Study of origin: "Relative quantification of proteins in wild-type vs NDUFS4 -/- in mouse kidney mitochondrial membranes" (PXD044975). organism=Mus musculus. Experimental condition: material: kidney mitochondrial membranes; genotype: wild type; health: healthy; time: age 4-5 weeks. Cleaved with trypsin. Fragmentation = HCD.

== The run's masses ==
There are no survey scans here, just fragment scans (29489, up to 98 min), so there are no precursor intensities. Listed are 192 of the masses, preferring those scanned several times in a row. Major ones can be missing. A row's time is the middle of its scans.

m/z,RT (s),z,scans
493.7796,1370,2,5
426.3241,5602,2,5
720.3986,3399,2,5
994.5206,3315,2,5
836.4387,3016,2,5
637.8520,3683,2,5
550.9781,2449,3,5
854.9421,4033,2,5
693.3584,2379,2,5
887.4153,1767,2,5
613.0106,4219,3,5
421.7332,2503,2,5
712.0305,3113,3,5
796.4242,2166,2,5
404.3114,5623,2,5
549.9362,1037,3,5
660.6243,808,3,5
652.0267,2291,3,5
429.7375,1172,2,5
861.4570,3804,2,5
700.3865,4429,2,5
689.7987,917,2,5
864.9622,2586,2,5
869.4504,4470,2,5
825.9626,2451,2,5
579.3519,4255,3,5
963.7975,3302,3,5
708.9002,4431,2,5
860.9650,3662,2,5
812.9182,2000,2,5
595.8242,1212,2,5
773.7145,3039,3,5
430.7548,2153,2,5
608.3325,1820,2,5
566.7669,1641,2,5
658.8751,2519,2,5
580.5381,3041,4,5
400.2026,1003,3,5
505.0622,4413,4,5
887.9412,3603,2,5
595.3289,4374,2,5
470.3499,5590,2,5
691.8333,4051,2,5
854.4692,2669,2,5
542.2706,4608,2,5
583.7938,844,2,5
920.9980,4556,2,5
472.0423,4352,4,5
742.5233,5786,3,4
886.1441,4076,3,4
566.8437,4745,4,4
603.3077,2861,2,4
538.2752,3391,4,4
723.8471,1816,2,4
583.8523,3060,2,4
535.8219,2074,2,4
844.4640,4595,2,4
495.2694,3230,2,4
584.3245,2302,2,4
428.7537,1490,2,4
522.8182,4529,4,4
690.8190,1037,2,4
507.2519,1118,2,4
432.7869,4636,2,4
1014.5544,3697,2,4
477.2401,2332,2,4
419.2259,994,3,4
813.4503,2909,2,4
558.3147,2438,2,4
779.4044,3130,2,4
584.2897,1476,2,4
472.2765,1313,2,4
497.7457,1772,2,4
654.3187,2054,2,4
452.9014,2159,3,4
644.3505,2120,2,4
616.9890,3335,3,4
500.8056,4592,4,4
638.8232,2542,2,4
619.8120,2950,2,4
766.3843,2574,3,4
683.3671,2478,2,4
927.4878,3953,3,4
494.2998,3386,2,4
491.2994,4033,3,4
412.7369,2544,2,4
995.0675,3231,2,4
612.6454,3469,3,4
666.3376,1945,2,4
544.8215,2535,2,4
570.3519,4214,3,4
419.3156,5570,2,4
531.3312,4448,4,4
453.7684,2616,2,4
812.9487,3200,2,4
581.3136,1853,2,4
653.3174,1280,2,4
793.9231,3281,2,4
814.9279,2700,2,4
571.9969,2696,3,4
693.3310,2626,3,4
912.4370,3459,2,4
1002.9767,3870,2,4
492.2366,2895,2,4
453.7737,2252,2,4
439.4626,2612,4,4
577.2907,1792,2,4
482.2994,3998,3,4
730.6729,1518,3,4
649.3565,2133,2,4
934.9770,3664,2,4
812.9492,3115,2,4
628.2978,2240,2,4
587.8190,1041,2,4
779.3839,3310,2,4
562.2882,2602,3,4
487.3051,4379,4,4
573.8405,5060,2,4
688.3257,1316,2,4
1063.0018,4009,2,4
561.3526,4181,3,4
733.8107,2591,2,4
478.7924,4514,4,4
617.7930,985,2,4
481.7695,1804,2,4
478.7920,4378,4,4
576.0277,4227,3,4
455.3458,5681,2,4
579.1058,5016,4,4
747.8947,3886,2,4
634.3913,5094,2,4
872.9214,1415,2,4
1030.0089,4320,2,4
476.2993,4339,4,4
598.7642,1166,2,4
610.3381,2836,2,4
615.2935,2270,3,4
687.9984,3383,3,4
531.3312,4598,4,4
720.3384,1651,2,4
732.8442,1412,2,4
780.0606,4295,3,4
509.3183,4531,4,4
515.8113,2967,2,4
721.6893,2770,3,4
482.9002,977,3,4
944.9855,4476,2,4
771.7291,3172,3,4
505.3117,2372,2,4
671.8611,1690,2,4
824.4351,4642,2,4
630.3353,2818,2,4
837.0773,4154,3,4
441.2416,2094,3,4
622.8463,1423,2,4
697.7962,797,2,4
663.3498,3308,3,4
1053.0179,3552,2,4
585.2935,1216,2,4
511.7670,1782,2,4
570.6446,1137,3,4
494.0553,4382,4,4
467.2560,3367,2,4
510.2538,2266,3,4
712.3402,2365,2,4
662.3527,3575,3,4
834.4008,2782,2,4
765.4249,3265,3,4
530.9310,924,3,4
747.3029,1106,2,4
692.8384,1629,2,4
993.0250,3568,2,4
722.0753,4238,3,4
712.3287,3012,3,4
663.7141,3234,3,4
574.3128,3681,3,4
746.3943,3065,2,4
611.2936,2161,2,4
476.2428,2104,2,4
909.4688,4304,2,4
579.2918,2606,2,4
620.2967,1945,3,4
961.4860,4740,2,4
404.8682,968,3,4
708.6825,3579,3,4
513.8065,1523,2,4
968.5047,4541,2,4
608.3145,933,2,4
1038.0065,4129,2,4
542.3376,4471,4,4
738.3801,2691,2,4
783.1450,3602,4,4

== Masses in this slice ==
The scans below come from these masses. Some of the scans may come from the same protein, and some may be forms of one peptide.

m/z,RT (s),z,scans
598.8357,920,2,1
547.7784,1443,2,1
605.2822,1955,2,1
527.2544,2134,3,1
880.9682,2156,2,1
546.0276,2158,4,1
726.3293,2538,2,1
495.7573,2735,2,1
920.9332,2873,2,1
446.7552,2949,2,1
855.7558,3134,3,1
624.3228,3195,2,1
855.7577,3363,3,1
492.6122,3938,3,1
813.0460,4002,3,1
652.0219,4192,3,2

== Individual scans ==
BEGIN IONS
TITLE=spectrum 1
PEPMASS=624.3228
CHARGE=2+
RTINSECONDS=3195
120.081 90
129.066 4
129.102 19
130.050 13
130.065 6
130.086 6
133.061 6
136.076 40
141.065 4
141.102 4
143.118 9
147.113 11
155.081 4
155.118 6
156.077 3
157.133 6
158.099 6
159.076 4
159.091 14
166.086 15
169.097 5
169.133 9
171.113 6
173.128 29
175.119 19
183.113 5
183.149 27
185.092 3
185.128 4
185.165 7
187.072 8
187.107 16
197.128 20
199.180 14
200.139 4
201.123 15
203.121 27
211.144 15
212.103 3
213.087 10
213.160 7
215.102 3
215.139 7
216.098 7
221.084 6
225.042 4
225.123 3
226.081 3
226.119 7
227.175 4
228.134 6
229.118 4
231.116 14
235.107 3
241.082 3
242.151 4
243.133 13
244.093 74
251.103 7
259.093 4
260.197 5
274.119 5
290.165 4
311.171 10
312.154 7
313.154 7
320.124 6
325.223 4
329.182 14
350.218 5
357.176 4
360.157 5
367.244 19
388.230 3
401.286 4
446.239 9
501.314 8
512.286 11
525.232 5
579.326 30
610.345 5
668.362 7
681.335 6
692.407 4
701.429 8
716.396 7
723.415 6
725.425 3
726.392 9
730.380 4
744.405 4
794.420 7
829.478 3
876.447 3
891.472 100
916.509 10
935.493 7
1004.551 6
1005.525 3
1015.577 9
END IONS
Rank 1: GGELPLRPDFF
Confidence: very strong, 99%
Runners-up: n/a
From: Type-1 angiotensin II receptor-associated protein (Agtrap, Q9WVK0)
Peak assignments:
- 120.081: immonium F
- 166.086: y1
- 216.098: a3
- 226.081: b3-H2O
- 244.093: b3
- 313.154: y2
- 329.182: a4
- 357.176: b4
- 360.157: internal-PDF
- 367.244: internal-PLR
- 446.239: y7++
- 525.232: y4
- 579.326: internal-PLRPD
- 681.335: y5
- 723.415: b7
- 726.392: internal-PLRPDF
- 794.420: y6
- 891.472: y7
- 935.493: b9
- 1004.551: y8

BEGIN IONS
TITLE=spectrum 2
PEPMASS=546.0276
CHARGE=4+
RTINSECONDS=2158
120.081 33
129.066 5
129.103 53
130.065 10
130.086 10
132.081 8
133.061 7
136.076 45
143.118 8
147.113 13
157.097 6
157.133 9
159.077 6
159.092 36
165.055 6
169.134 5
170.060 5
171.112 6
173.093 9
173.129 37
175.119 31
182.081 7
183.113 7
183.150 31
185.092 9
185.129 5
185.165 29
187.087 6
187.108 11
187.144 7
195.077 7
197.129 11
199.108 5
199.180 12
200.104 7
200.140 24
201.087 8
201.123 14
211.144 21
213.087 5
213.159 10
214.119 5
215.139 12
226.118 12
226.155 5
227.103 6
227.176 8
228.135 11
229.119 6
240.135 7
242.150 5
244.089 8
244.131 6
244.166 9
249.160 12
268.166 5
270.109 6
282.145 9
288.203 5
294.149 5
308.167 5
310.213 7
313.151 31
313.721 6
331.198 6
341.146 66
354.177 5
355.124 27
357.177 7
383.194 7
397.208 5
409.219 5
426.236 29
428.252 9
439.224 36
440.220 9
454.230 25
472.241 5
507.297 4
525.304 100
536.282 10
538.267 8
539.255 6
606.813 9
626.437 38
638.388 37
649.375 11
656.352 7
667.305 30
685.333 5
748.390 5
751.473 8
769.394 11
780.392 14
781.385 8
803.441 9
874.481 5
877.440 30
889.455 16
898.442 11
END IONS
Rank 1: GALDLM[+15.9949]LQVNMTPGHSSAPPK isolated at M+1
Confidence: weak, 50%
Runners-up: GALDLMLQVNM[+15.9949]TPGHSSAPPK isolated at M+1 (very weak, 35%)
Positional isomers that this scan does not fully resolve.
From: N-fatty-acyl-amino acid synthase/hydrolase PM20D1 (Pm20d1, Q8C165)
Peak assignments (first sequence):
- 129.066: b2
- 129.103: y1-H2O
- 130.086: y1-NH3
- 147.113: y1
- 171.112: y3++
- 226.155: y2-H2O
- 242.150: b3
- 244.166: y2
- 357.177: b4
- 439.224: y9++
- 780.392: y8

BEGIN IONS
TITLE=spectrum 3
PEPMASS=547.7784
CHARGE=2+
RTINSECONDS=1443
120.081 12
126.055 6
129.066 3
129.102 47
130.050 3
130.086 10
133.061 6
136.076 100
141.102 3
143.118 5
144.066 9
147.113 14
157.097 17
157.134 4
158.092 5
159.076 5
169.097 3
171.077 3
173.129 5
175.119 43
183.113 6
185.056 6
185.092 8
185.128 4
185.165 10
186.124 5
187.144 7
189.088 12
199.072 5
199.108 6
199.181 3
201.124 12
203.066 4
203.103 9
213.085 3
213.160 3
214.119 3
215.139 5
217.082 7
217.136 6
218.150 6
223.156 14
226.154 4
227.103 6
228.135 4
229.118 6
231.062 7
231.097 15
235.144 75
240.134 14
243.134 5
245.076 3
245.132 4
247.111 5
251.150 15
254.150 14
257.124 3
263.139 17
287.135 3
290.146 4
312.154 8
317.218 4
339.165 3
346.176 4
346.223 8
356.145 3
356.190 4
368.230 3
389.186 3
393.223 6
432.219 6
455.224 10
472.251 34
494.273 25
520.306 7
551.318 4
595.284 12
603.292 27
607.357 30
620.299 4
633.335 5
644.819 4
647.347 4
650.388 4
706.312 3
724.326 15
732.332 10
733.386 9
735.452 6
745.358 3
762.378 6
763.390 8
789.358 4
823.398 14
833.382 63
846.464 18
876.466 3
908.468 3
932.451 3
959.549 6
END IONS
Rank 1: GTIVEYGAER
Confidence: strong, 90%
Runners-up: n/a
From: DnaJ homolog subfamily C member 11 (Dnajc11, Q5U458)
Peak assignments:
- 136.076: immonium Y
- 158.092: y1-NH3
- 159.076: b2
- 175.119: y1
- 254.150: b3-H2O
- 287.135: y2-NH3
- 432.219: y4
- 595.284: y5
- 706.312: y6-H2O
- 724.326: y6
- 823.398: y7

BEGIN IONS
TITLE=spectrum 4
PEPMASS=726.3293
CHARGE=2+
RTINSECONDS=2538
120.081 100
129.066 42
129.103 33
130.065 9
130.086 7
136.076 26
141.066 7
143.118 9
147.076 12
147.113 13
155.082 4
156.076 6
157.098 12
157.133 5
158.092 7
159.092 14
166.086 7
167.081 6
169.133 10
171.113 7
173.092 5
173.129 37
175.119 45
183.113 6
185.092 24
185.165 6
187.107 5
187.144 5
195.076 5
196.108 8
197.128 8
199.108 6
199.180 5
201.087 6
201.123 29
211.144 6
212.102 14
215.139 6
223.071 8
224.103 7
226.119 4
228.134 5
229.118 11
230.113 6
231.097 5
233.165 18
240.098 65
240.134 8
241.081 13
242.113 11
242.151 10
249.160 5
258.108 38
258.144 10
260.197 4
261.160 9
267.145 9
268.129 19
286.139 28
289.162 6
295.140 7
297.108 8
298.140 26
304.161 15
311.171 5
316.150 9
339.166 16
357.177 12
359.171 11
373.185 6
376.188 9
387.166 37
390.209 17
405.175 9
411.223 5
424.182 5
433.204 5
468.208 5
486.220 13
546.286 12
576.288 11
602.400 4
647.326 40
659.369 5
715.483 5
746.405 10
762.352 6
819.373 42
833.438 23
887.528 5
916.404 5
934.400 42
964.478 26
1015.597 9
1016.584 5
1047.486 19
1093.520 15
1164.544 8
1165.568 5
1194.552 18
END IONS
Rank 1: EQFLDGDAWTNR
Confidence: very strong, 99%
Runners-up: n/a
From: Calreticulin (Calr, P14211)
Peak assignments:
- 120.081: immonium F
- 158.092: y1-NH3
- 159.092: immonium W
- 175.119: y1
- 230.113: a2
- 240.098: b2-H2O
- 241.081: b2-NH3
- 258.108: b2
- 286.139: internal-LDG
- 289.162: y2
- 359.171: internal-AWT
- 373.185: y3-NH3
- 376.188: internal-FLD
- 387.166: b3-H2O
- 390.209: y3
- 405.175: b3
- 433.204: internal-FLDG
- 576.288: y4
- 647.326: y5
- 762.352: y6
- 819.373: y7
- 934.400: y8
- 1047.486: y9
- 1194.552: y10

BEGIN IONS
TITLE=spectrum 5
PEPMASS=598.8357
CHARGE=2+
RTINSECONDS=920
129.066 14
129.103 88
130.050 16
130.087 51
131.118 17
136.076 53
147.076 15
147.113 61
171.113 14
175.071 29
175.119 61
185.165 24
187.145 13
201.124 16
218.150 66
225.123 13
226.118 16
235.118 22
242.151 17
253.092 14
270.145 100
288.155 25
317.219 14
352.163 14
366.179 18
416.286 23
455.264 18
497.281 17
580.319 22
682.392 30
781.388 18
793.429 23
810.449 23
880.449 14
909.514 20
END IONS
Rank 1: SSLVQHEVVAK
Confidence: very strong, 99%
Runners-up: n/a
From: N-fatty-acyl-amino acid synthase/hydrolase PM20D1 (Pm20d1, Q8C165)
Peak assignments:
- 129.103: y1-H2O
- 130.087: y1-NH3
- 147.076: a2
- 147.113: y1
- 171.113: internal-VA
- 175.071: b2
- 201.124: y2-NH3
- 218.150: y2
- 270.145: b3-H2O
- 288.155: b3
- 317.219: y3
- 366.179: internal-HEV
- 416.286: y4
- 455.264: y8++
- 682.392: y6
- 781.388: b7
- 793.429: y7-NH3
- 810.449: y7
- 880.449: b8
- 909.514: y8

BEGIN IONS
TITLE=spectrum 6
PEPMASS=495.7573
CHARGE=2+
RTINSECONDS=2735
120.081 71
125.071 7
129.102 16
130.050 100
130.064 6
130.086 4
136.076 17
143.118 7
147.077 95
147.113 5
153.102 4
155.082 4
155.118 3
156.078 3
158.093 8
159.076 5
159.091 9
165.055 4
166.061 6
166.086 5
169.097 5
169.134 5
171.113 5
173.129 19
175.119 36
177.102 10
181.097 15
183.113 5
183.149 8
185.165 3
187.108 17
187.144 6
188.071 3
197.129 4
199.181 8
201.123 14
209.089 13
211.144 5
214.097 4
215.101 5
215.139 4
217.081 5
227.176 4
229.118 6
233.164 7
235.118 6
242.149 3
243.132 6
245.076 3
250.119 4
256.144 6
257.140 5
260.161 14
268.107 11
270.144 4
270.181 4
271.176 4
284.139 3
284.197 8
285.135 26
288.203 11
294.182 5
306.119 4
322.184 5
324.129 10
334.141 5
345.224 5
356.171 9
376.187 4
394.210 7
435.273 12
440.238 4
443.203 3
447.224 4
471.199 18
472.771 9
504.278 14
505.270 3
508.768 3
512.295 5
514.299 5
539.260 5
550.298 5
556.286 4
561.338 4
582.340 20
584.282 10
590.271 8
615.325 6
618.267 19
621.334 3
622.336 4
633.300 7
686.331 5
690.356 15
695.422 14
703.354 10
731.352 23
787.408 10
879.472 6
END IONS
Rank 1: FHADFLLQ
Confidence: very strong, 99%
Runners-up: n/a
From: Serine hydrolase BPHL (Bphl, Q8R164)
Peak assignments:
- 120.081: immonium F
- 130.050: y1-NH3
- 147.077: y1
- 242.149: y2-H2O
- 243.132: y2-NH3
- 257.140: a2
- 260.161: y2
- 285.135: b2
- 324.129: internal-HAD
- 334.141: internal-ADF
- 356.171: b3
- 376.187: internal-DFL
- 443.203: a4
- 447.224: internal-ADFL
- 471.199: b4
- 590.271: a5
- 618.267: b5
- 703.354: a6
- 731.352: b6

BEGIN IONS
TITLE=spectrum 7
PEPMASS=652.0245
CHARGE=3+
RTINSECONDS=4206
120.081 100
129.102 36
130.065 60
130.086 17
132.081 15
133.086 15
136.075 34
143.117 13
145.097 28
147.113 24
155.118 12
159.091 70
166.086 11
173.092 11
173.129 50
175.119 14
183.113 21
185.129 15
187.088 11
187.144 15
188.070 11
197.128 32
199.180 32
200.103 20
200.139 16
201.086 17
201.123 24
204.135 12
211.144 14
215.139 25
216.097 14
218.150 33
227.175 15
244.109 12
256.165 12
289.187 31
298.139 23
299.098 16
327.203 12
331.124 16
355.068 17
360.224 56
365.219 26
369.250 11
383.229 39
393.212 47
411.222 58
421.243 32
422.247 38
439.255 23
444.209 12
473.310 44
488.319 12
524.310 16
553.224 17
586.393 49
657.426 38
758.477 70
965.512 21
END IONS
Rank 1: [-17.0265]-QVSLLGWSDGGITALIAAAK
Confidence: very strong, 99%
Runners-up: n/a
From: Serine hydrolase BPHL (Bphl, Q8R164)
Peak assignments:
- 129.102: y1-H2O
- 130.086: y1-NH3
- 145.097: y3++
- 147.113: y1
- 159.091: immonium W
- 173.092: internal-TA
- 183.113: a2
- 185.129: internal-AL
- 187.144: internal-IT-CO
- 197.128: internal-IT-H2O
- 199.180: internal-LL-CO
- 200.139: y2-H2O
- 201.123: y2-NH3
- 215.139: internal-IT
- 218.150: y2
- 227.175: internal-LL
- 244.109: internal-GW
- 256.165: internal-IAA
- 289.187: y3
- 298.139: b3
- 327.203: internal-IAAA
- 360.224: y4
- 369.250: internal-ALIA
- 383.229: a4
- 393.212: b4-H2O
- 411.222: b4
- 473.310: y5
- 524.310: b5
- 586.393: y6
- 657.426: y7
- 758.477: y8

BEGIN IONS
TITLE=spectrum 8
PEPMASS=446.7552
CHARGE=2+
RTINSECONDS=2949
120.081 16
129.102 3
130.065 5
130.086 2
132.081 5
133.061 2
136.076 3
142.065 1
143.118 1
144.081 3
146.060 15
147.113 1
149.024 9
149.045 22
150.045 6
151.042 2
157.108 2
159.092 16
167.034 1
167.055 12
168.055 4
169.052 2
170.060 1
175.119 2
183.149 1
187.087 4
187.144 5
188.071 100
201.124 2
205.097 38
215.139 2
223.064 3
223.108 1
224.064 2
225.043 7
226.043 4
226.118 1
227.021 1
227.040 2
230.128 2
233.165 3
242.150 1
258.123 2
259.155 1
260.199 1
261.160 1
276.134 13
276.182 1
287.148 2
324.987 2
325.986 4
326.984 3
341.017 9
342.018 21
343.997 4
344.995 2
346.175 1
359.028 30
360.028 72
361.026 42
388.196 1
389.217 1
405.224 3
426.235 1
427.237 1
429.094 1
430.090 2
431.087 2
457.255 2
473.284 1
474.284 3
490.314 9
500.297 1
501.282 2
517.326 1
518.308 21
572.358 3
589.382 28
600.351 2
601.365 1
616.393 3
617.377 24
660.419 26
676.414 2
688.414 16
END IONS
Rank 1: RFTLVAW
Confidence: strong, 90%
Runners-up: n/a
From: Serine hydrolase BPHL (Bphl, Q8R164)
Peak assignments:
- 120.081: immonium F
- 159.092: immonium W
- 187.087: y1-H2O
- 205.097: y1
- 258.123: y2-H2O
- 276.134: y2
- 276.182: a2
- 287.148: b2-NH3
- 388.196: b3-NH3
- 405.224: b3
- 490.314: a4
- 500.297: b4-H2O
- 501.282: b4-NH3
- 518.308: b4
- 589.382: a5
- 600.351: b5-NH3
- 617.377: b5
- 660.419: a6
- 688.414: b6

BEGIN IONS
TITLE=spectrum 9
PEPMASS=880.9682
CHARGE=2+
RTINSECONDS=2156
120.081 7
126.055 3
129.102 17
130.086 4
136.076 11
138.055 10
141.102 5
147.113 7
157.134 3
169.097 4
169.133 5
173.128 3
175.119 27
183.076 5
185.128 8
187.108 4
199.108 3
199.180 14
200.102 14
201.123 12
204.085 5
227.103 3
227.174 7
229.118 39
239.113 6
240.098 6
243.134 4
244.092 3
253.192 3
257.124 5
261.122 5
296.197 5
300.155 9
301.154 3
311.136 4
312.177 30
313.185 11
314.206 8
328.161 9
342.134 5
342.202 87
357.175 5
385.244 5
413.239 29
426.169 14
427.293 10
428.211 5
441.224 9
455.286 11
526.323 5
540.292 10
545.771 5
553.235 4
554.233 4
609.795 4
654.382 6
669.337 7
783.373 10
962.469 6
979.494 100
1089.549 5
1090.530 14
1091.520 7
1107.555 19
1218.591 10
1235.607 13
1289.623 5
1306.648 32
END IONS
Rank 1: IDLIAQQPVNEVEHR
Confidence: very strong, 99%
Runners-up: n/a
From: NADH dehydrogenase [ubiquinone] iron-sulfur protein 6, mitochondrial (Ndufs6, P52503)
Peak assignments:
- 157.134: internal-IA-CO
- 175.119: y1
- 185.128: internal-IA
- 199.180: internal-LI-CO
- 200.102: internal-AQ
- 201.123: a2
- 227.174: internal-LI
- 229.118: b2
- 244.092: internal-NE
- 257.124: internal-QQ
- 312.177: y2
- 313.185: internal-IAQ
- 314.206: a3
- 328.161: internal-AQQ
- 342.202: b3
- 413.239: internal-DLIA
- 427.293: a4
- 441.224: y3
- 455.286: b4
- 526.323: b5
- 540.292: y4
- 545.771: y9-NH3++
- 609.795: y10-NH3++
- 654.382: b6
- 669.337: y5
- 783.373: y6
- 962.469: y8-NH3
- 979.494: y8
- 1089.549: y9-H2O
- 1090.530: y9-NH3
- 1107.555: y9
- 1218.591: y10-NH3
- 1235.607: y10
- 1289.623: y11-NH3
- 1306.648: y11

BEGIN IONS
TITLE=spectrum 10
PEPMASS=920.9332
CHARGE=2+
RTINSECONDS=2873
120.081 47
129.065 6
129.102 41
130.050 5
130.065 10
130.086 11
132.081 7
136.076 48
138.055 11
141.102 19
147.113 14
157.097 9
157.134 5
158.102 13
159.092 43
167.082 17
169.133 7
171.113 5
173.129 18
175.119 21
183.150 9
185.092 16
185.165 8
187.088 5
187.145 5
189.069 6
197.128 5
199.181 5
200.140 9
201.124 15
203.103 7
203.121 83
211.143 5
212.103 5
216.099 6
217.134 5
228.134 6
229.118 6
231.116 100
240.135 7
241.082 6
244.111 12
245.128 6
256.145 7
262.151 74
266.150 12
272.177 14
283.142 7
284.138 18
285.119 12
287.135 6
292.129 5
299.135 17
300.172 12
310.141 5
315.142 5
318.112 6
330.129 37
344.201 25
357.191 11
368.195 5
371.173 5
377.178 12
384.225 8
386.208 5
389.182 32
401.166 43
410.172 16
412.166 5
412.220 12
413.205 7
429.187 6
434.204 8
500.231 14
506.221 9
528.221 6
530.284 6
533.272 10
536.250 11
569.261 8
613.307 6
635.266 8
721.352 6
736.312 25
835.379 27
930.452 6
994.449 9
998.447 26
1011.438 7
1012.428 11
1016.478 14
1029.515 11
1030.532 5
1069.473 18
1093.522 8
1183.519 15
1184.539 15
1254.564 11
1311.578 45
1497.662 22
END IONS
Rank 1: MVIWGANAYVTEEDSR
Confidence: very strong, 99%
Runners-up: n/a
From: Serine hydrolase BPHL (Bphl, Q8R164)
Peak assignments:
- 129.065: internal-GA
- 136.076: immonium Y
- 159.092: immonium W
- 173.129: internal-VT-CO
- 175.119: y1
- 201.124: internal-VT
- 203.121: a2
- 231.116: b2
- 245.128: y2-NH3
- 262.151: y2
- 272.177: internal-IW-CO
- 300.172: internal-IW
- 344.201: b3
- 357.191: internal-IWG
- 377.178: y3
- 429.187: internal-WGAN
- 506.221: y4
- 530.284: b4
- 635.266: y5
- 736.312: y6
- 835.379: y7
- 998.447: y8
- 1069.473: y9
- 1183.519: y10
- 1254.564: y11
- 1311.578: y12
- 1497.662: y13

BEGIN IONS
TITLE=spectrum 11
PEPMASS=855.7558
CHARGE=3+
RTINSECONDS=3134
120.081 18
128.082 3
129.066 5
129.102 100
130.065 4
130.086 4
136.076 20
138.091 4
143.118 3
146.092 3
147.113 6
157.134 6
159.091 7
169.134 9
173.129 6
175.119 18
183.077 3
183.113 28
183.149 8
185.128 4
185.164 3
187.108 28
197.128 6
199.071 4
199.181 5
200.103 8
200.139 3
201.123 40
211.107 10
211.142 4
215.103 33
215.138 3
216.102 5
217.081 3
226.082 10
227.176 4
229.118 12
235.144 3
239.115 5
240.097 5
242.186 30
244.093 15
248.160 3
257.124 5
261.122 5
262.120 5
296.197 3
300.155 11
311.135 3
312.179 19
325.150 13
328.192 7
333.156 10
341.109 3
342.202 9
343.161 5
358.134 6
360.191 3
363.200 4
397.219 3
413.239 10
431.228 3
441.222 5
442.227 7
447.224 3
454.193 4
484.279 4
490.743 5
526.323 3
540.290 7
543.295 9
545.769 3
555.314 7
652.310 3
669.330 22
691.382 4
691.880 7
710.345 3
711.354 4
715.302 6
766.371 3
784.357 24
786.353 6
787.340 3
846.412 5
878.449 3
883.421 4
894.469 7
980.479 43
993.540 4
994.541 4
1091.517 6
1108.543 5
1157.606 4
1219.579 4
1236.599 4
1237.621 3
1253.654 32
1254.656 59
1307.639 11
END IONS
Compared with scan 9, the neutral mass is about 804.32 Da heavier. Recurring here: that scan's y1, y2, y3, y4 and y5.
Rank 1: EVNENFAIDLIAQQPVN[+0.9840]EVEHR
Confidence: very strong, 99%
Runners-up: n/a
From: NADH dehydrogenase [ubiquinone] iron-sulfur protein 6, mitochondrial (Ndufs6, P52503)
Peak assignments:
- 120.081: immonium F
- 175.119: y1
- 201.123: a2
- 211.107: b2-H2O
- 229.118: b2
- 300.155: internal-AID
- 312.179: y2
- 325.150: b3-H2O
- 333.156: internal-NFA
- 342.202: internal-IDL
- 343.161: b3
- 358.134: internal-NEN
- 413.239: internal-AIDL
- 441.222: y3
- 447.224: internal-FAID
- 454.193: b4-H2O
- 490.743: y8++
- 540.290: y4
- 545.769: y9-H2O++
- 652.310: y5-NH3
- 669.330: y5
- 715.302: b6-H2O
- 784.357: y6
- 786.353: b7-H2O
- 883.421: y7
- 980.479: y8
- 1091.517: y9-NH3
- 1108.543: y9
- 1219.579: y10-NH3
- 1236.599: y10
- 1307.639: y11

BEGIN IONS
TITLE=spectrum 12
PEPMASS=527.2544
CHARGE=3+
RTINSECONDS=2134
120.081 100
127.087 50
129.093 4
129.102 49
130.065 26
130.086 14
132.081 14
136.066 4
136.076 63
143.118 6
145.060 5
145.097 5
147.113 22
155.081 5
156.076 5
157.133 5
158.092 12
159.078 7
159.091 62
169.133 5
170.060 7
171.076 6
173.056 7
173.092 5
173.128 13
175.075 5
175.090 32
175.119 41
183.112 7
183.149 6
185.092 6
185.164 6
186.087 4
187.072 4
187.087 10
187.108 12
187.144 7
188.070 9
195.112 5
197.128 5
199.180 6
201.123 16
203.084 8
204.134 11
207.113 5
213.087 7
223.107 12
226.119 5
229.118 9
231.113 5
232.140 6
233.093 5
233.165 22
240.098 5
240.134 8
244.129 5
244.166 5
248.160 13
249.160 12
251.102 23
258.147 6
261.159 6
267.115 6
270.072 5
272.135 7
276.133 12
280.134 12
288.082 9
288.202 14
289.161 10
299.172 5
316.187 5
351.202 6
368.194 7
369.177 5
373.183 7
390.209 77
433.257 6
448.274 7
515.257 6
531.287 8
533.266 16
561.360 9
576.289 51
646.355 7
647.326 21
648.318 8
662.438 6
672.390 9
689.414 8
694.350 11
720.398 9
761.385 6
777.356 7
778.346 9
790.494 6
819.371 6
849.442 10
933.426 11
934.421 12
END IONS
Compared with scan 4, this peptide measures about 128.10 Da heavier. Recurring here: that scan's y1, y2, y3, y4, y5 and y7. Moved by the same mass: scan 4's b3 to 533.266 (b4 here).
Rank 1: KEQFLDGDAWTNR
Confidence: very strong, 99%
Runners-up: n/a
From: Calreticulin (Calr, P14211)
Peak assignments:
- 120.081: immonium F
- 158.092: y1-NH3
- 159.091: immonium W
- 175.119: y1
- 185.092: b3-NH3++
- 240.134: b2-H2O
- 258.147: b2
- 272.135: y2-NH3
- 280.134: y4-NH3++
- 288.082: internal-DGD
- 289.161: y2
- 368.194: b3-H2O
- 369.177: b3-NH3
- 373.183: y3-NH3
- 390.209: y3
- 515.257: b4-H2O
- 533.266: b4
- 576.289: y4
- 646.355: b5
- 647.326: y5
- 761.385: b6
- 819.371: y7
- 933.426: b8

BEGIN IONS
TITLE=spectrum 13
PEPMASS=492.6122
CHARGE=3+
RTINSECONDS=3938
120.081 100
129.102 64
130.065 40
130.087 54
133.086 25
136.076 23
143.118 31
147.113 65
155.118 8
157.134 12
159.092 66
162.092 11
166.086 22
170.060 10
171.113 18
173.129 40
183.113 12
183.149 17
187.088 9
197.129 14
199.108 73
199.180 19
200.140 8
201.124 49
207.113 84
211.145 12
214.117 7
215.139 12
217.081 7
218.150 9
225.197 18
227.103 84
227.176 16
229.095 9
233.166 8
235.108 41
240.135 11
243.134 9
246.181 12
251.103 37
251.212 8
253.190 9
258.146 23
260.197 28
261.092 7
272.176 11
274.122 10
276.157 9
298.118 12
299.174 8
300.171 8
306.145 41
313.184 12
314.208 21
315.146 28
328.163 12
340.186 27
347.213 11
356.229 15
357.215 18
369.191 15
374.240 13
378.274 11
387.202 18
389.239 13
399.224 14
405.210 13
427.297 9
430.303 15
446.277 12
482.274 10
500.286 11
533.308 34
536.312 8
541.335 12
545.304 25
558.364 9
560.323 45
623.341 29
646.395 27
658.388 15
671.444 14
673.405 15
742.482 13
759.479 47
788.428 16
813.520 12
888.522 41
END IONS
Rank 1: SFAVLGLDLWQVK
Confidence: very strong, 99%
Runners-up: n/a
From: Calreticulin (Calr, P14211)
Peak assignments:
- 120.081: immonium F
- 129.102: y1-H2O
- 130.087: y1-NH3
- 147.113: y1
- 159.092: immonium W
- 207.113: a2
- 235.108: b2
- 246.181: y2
- 306.145: b3
- 356.229: y3-H2O
- 357.215: y3-NH3
- 374.240: y3
- 387.202: b4-H2O
- 399.224: internal-LGLD
- 405.210: b4
- 500.286: b5-H2O
- 536.312: y9++
- 560.323: y4
- 673.405: y5
- 788.428: y6

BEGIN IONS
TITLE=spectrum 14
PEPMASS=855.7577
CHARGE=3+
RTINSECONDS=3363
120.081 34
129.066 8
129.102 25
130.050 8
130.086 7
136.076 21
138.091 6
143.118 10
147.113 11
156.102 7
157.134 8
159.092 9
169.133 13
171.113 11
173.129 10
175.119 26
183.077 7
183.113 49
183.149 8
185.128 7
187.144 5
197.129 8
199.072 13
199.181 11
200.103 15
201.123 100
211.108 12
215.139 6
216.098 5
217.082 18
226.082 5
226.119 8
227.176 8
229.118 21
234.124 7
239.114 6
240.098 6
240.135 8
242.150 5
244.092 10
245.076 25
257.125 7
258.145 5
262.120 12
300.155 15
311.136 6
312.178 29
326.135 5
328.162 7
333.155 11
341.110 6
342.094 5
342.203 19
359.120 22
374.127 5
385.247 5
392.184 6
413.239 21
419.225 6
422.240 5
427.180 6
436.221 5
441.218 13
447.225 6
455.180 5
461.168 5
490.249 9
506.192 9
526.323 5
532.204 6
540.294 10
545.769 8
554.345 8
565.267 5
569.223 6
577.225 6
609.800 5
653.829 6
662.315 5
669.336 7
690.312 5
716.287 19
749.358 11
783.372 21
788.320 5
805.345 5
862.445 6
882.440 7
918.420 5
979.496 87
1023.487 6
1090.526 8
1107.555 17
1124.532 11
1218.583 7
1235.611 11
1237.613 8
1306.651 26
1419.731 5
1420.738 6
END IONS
The same precursor as scan 11, but 4 min later. A modification may sit on another residue here, which would move the fragments between the two sites. The peaks in common include that scan's b2, y1, y2, y3, y4 and y5.
Rank 1: EVN[+0.9840]ENFAIDLIAQQPVNEVEHR
Confidence: strong, 90%
Runners-up: EVNEN[+0.9840]FAIDLIAQQPVNEVEHR (very weak, 10%)
Positional isomers that this scan does not fully resolve.
From: NADH dehydrogenase [ubiquinone] iron-sulfur protein 6, mitochondrial (Ndufs6, P52503)
Peak assignments (first sequence):
- 120.081: immonium F
- 157.134: internal-AI-CO
- 169.133: internal-PV-CO
- 175.119: y1
- 185.128: internal-AI
- 197.129: internal-PV
- 199.181: internal-LI-CO
- 200.103: internal-AQ
- 201.123: a2
- 211.108: b2-H2O
- 216.098: internal-EN-CO
- 217.082: internal-N[+0.9840]E-CO
- 226.082: internal-EN-H2O
- 226.119: internal-QP
- 227.176: internal-LI
- 229.118: b2
- 234.124: internal-NF-CO
- 244.092: internal-EN
- 245.076: internal-N[+0.9840]E
- 257.125: internal-QQ
- 262.120: internal-NF
- 300.155: internal-AID
- 312.178: y2
- 326.135: b3-H2O
- 328.162: internal-AQQ
- 333.155: internal-NFA
- 341.110: internal-N[+0.9840]EN-H2O
- 342.203: internal-IDL
- 359.120: internal-N[+0.9840]EN
- 413.239: internal-AIDL
- 441.218: y3
- 447.225: internal-FAID
- 455.180: b4-H2O
- 490.249: y8++
- 540.294: y4
- 545.769: y9-NH3++
- 569.223: b5-H2O
- 609.800: y10-NH3++
- 653.829: y11++
- 669.336: y5
- 716.287: b6-H2O
- 783.372: y6
- 805.345: b7
- 882.440: y7
- 918.420: b8
- 979.496: y8
- 1090.526: y9-NH3
- 1107.555: y9
- 1218.583: y10-NH3
- 1235.611: y10
- 1306.651: y11
- 1419.731: y12
- 1420.738: y12 M+1

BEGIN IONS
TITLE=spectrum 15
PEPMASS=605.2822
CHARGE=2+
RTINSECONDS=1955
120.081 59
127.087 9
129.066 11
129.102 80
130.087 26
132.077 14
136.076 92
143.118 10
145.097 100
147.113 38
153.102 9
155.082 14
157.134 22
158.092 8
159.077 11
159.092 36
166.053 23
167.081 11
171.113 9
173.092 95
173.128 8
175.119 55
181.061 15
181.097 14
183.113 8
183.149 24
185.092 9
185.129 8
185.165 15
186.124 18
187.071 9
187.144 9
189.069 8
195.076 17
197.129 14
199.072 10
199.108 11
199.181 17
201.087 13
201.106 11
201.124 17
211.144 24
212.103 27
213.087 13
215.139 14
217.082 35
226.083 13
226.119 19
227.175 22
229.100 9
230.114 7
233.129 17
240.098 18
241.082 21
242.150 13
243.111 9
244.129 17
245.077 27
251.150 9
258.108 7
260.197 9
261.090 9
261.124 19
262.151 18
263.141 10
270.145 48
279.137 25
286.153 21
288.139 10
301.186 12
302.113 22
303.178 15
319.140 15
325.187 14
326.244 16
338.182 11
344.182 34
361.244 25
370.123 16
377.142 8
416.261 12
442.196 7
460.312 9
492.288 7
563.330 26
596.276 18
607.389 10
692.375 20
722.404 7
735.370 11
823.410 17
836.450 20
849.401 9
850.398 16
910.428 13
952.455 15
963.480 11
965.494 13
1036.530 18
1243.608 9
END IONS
Rank 1: QEEMEFIQR
Confidence: very strong, 99%
Runners-up: n/a
From: Alpha-ketoglutarate dehydrogenase component 4 (Kgd4, Q9CQX8)
Peak assignments:
- 120.081: immonium F
- 158.092: y1-NH3
- 175.119: y1
- 230.114: a2
- 240.098: b2-H2O
- 241.082: b2-NH3
- 258.108: b2
- 286.153: y2-NH3
- 303.178: y2
- 370.123: b3-NH3
- 416.261: y3
- 563.330: y4
- 596.276: precursor-H2O++
- 692.375: y5
- 823.410: y6
- 952.455: y7

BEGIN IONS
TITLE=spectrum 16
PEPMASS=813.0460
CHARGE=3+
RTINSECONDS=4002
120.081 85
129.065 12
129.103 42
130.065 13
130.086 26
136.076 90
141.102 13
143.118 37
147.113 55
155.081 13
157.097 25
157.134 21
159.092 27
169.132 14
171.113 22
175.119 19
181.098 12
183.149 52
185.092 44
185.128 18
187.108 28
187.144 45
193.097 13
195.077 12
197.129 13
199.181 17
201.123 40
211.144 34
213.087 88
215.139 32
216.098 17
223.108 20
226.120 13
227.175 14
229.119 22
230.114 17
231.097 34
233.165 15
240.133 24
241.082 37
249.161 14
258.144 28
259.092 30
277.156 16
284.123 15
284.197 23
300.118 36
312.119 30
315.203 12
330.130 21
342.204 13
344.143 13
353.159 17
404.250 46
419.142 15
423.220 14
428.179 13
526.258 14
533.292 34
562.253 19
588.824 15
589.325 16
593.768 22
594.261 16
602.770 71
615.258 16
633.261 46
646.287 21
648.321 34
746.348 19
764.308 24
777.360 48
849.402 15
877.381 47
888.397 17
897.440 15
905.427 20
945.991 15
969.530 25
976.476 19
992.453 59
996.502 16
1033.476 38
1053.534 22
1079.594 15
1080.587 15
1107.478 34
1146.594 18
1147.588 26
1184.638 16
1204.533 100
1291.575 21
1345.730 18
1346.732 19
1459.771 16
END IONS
Rank 1: MPSWFDIVGLSPDSQEDESGIK
Confidence: very strong, 99%
Runners-up: n/a
From: Acyl-protein thioesterase 1 (Lypla1, P97823)
Peak assignments:
- 120.081: immonium F
- 129.103: y1-H2O
- 130.086: y1-NH3
- 147.113: y1
- 159.092: immonium W
- 258.144: y5-H2O++
- 300.118: internal-SPD
- 404.250: y4
- 428.179: internal-PDSQ
- 533.292: y5
- 593.768: y11-H2O++
- 594.261: y11-NH3++
- 602.770: y11++
- 646.287: y12++
- 648.321: y6
- 746.348: internal-PSWFDI
- 764.308: b6
- 777.360: y7
- 849.402: a7
- 877.381: b7
- 888.397: y8-NH3
- 905.427: y8
- 992.453: y9
- 1033.476: b9
- 1107.478: y10
- 1204.533: y11
- 1291.575: y12

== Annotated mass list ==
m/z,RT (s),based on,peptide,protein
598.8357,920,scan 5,SSLVQHEVVAK,Pm20d1
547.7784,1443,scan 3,GTIVEYGAER,Dnajc11
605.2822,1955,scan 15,QEEMEFIQR,Kgd4
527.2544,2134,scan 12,KEQFLDGDAWTNR,Calr
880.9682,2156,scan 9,IDLIAQQPVNEVEHR,Ndufs6
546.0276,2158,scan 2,GALDLM[+15.9949]LQVNMTPGHSSAPPK isolated at M+1 (site uncertain),Pm20d1
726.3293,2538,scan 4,EQFLDGDAWTNR,Calr
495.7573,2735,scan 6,FHADFLLQ,Bphl
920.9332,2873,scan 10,MVIWGANAYVTEEDSR,Bphl
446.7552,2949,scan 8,RFTLVAW,Bphl
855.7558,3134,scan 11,EVNENFAIDLIAQQPVN[+0.9840]EVEHR,Ndufs6
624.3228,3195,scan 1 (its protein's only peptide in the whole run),GGELPLRPDFF,Agtrap (rests on one peptide)
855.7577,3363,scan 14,EVN[+0.9840]ENFAIDLIAQQPVNEVEHR (site uncertain),Ndufs6
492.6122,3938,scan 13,SFAVLGLDLWQVK,Calr
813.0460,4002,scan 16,MPSWFDIVGLSPDSQEDESGIK,Lypla1
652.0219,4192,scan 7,[-17.0265]-QVSLLGWSDGGITALIAAAK,Bphl

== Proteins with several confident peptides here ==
- Scans 2 and 5: 2 peptides of N-fatty-acyl-amino acid synthase/hydrolase PM20D1 (Pm20d1, Q8C165). These scans cover residues 93-103 and 244-264 of its 503 residues.
- Scans 4, 12 and 13: 3 peptides of Calreticulin (Calr, P14211). These scans cover residues 24-36 and 310-322 of its 416 residues.
- Scans 6, 7, 8 and 10: 4 peptides of Serine hydrolase BPHL (Bphl, Q8R164). These scans cover residues 88-94, 132-151, 159-174 and 250-257 of its 291 residues.
- Scans 9, 11 and 14: 2 peptides of NADH dehydrogenase [ubiquinone] iron-sulfur protein 6, mitochondrial (Ndufs6, P52503). These scans cover residues 54-75 of its 116 residues.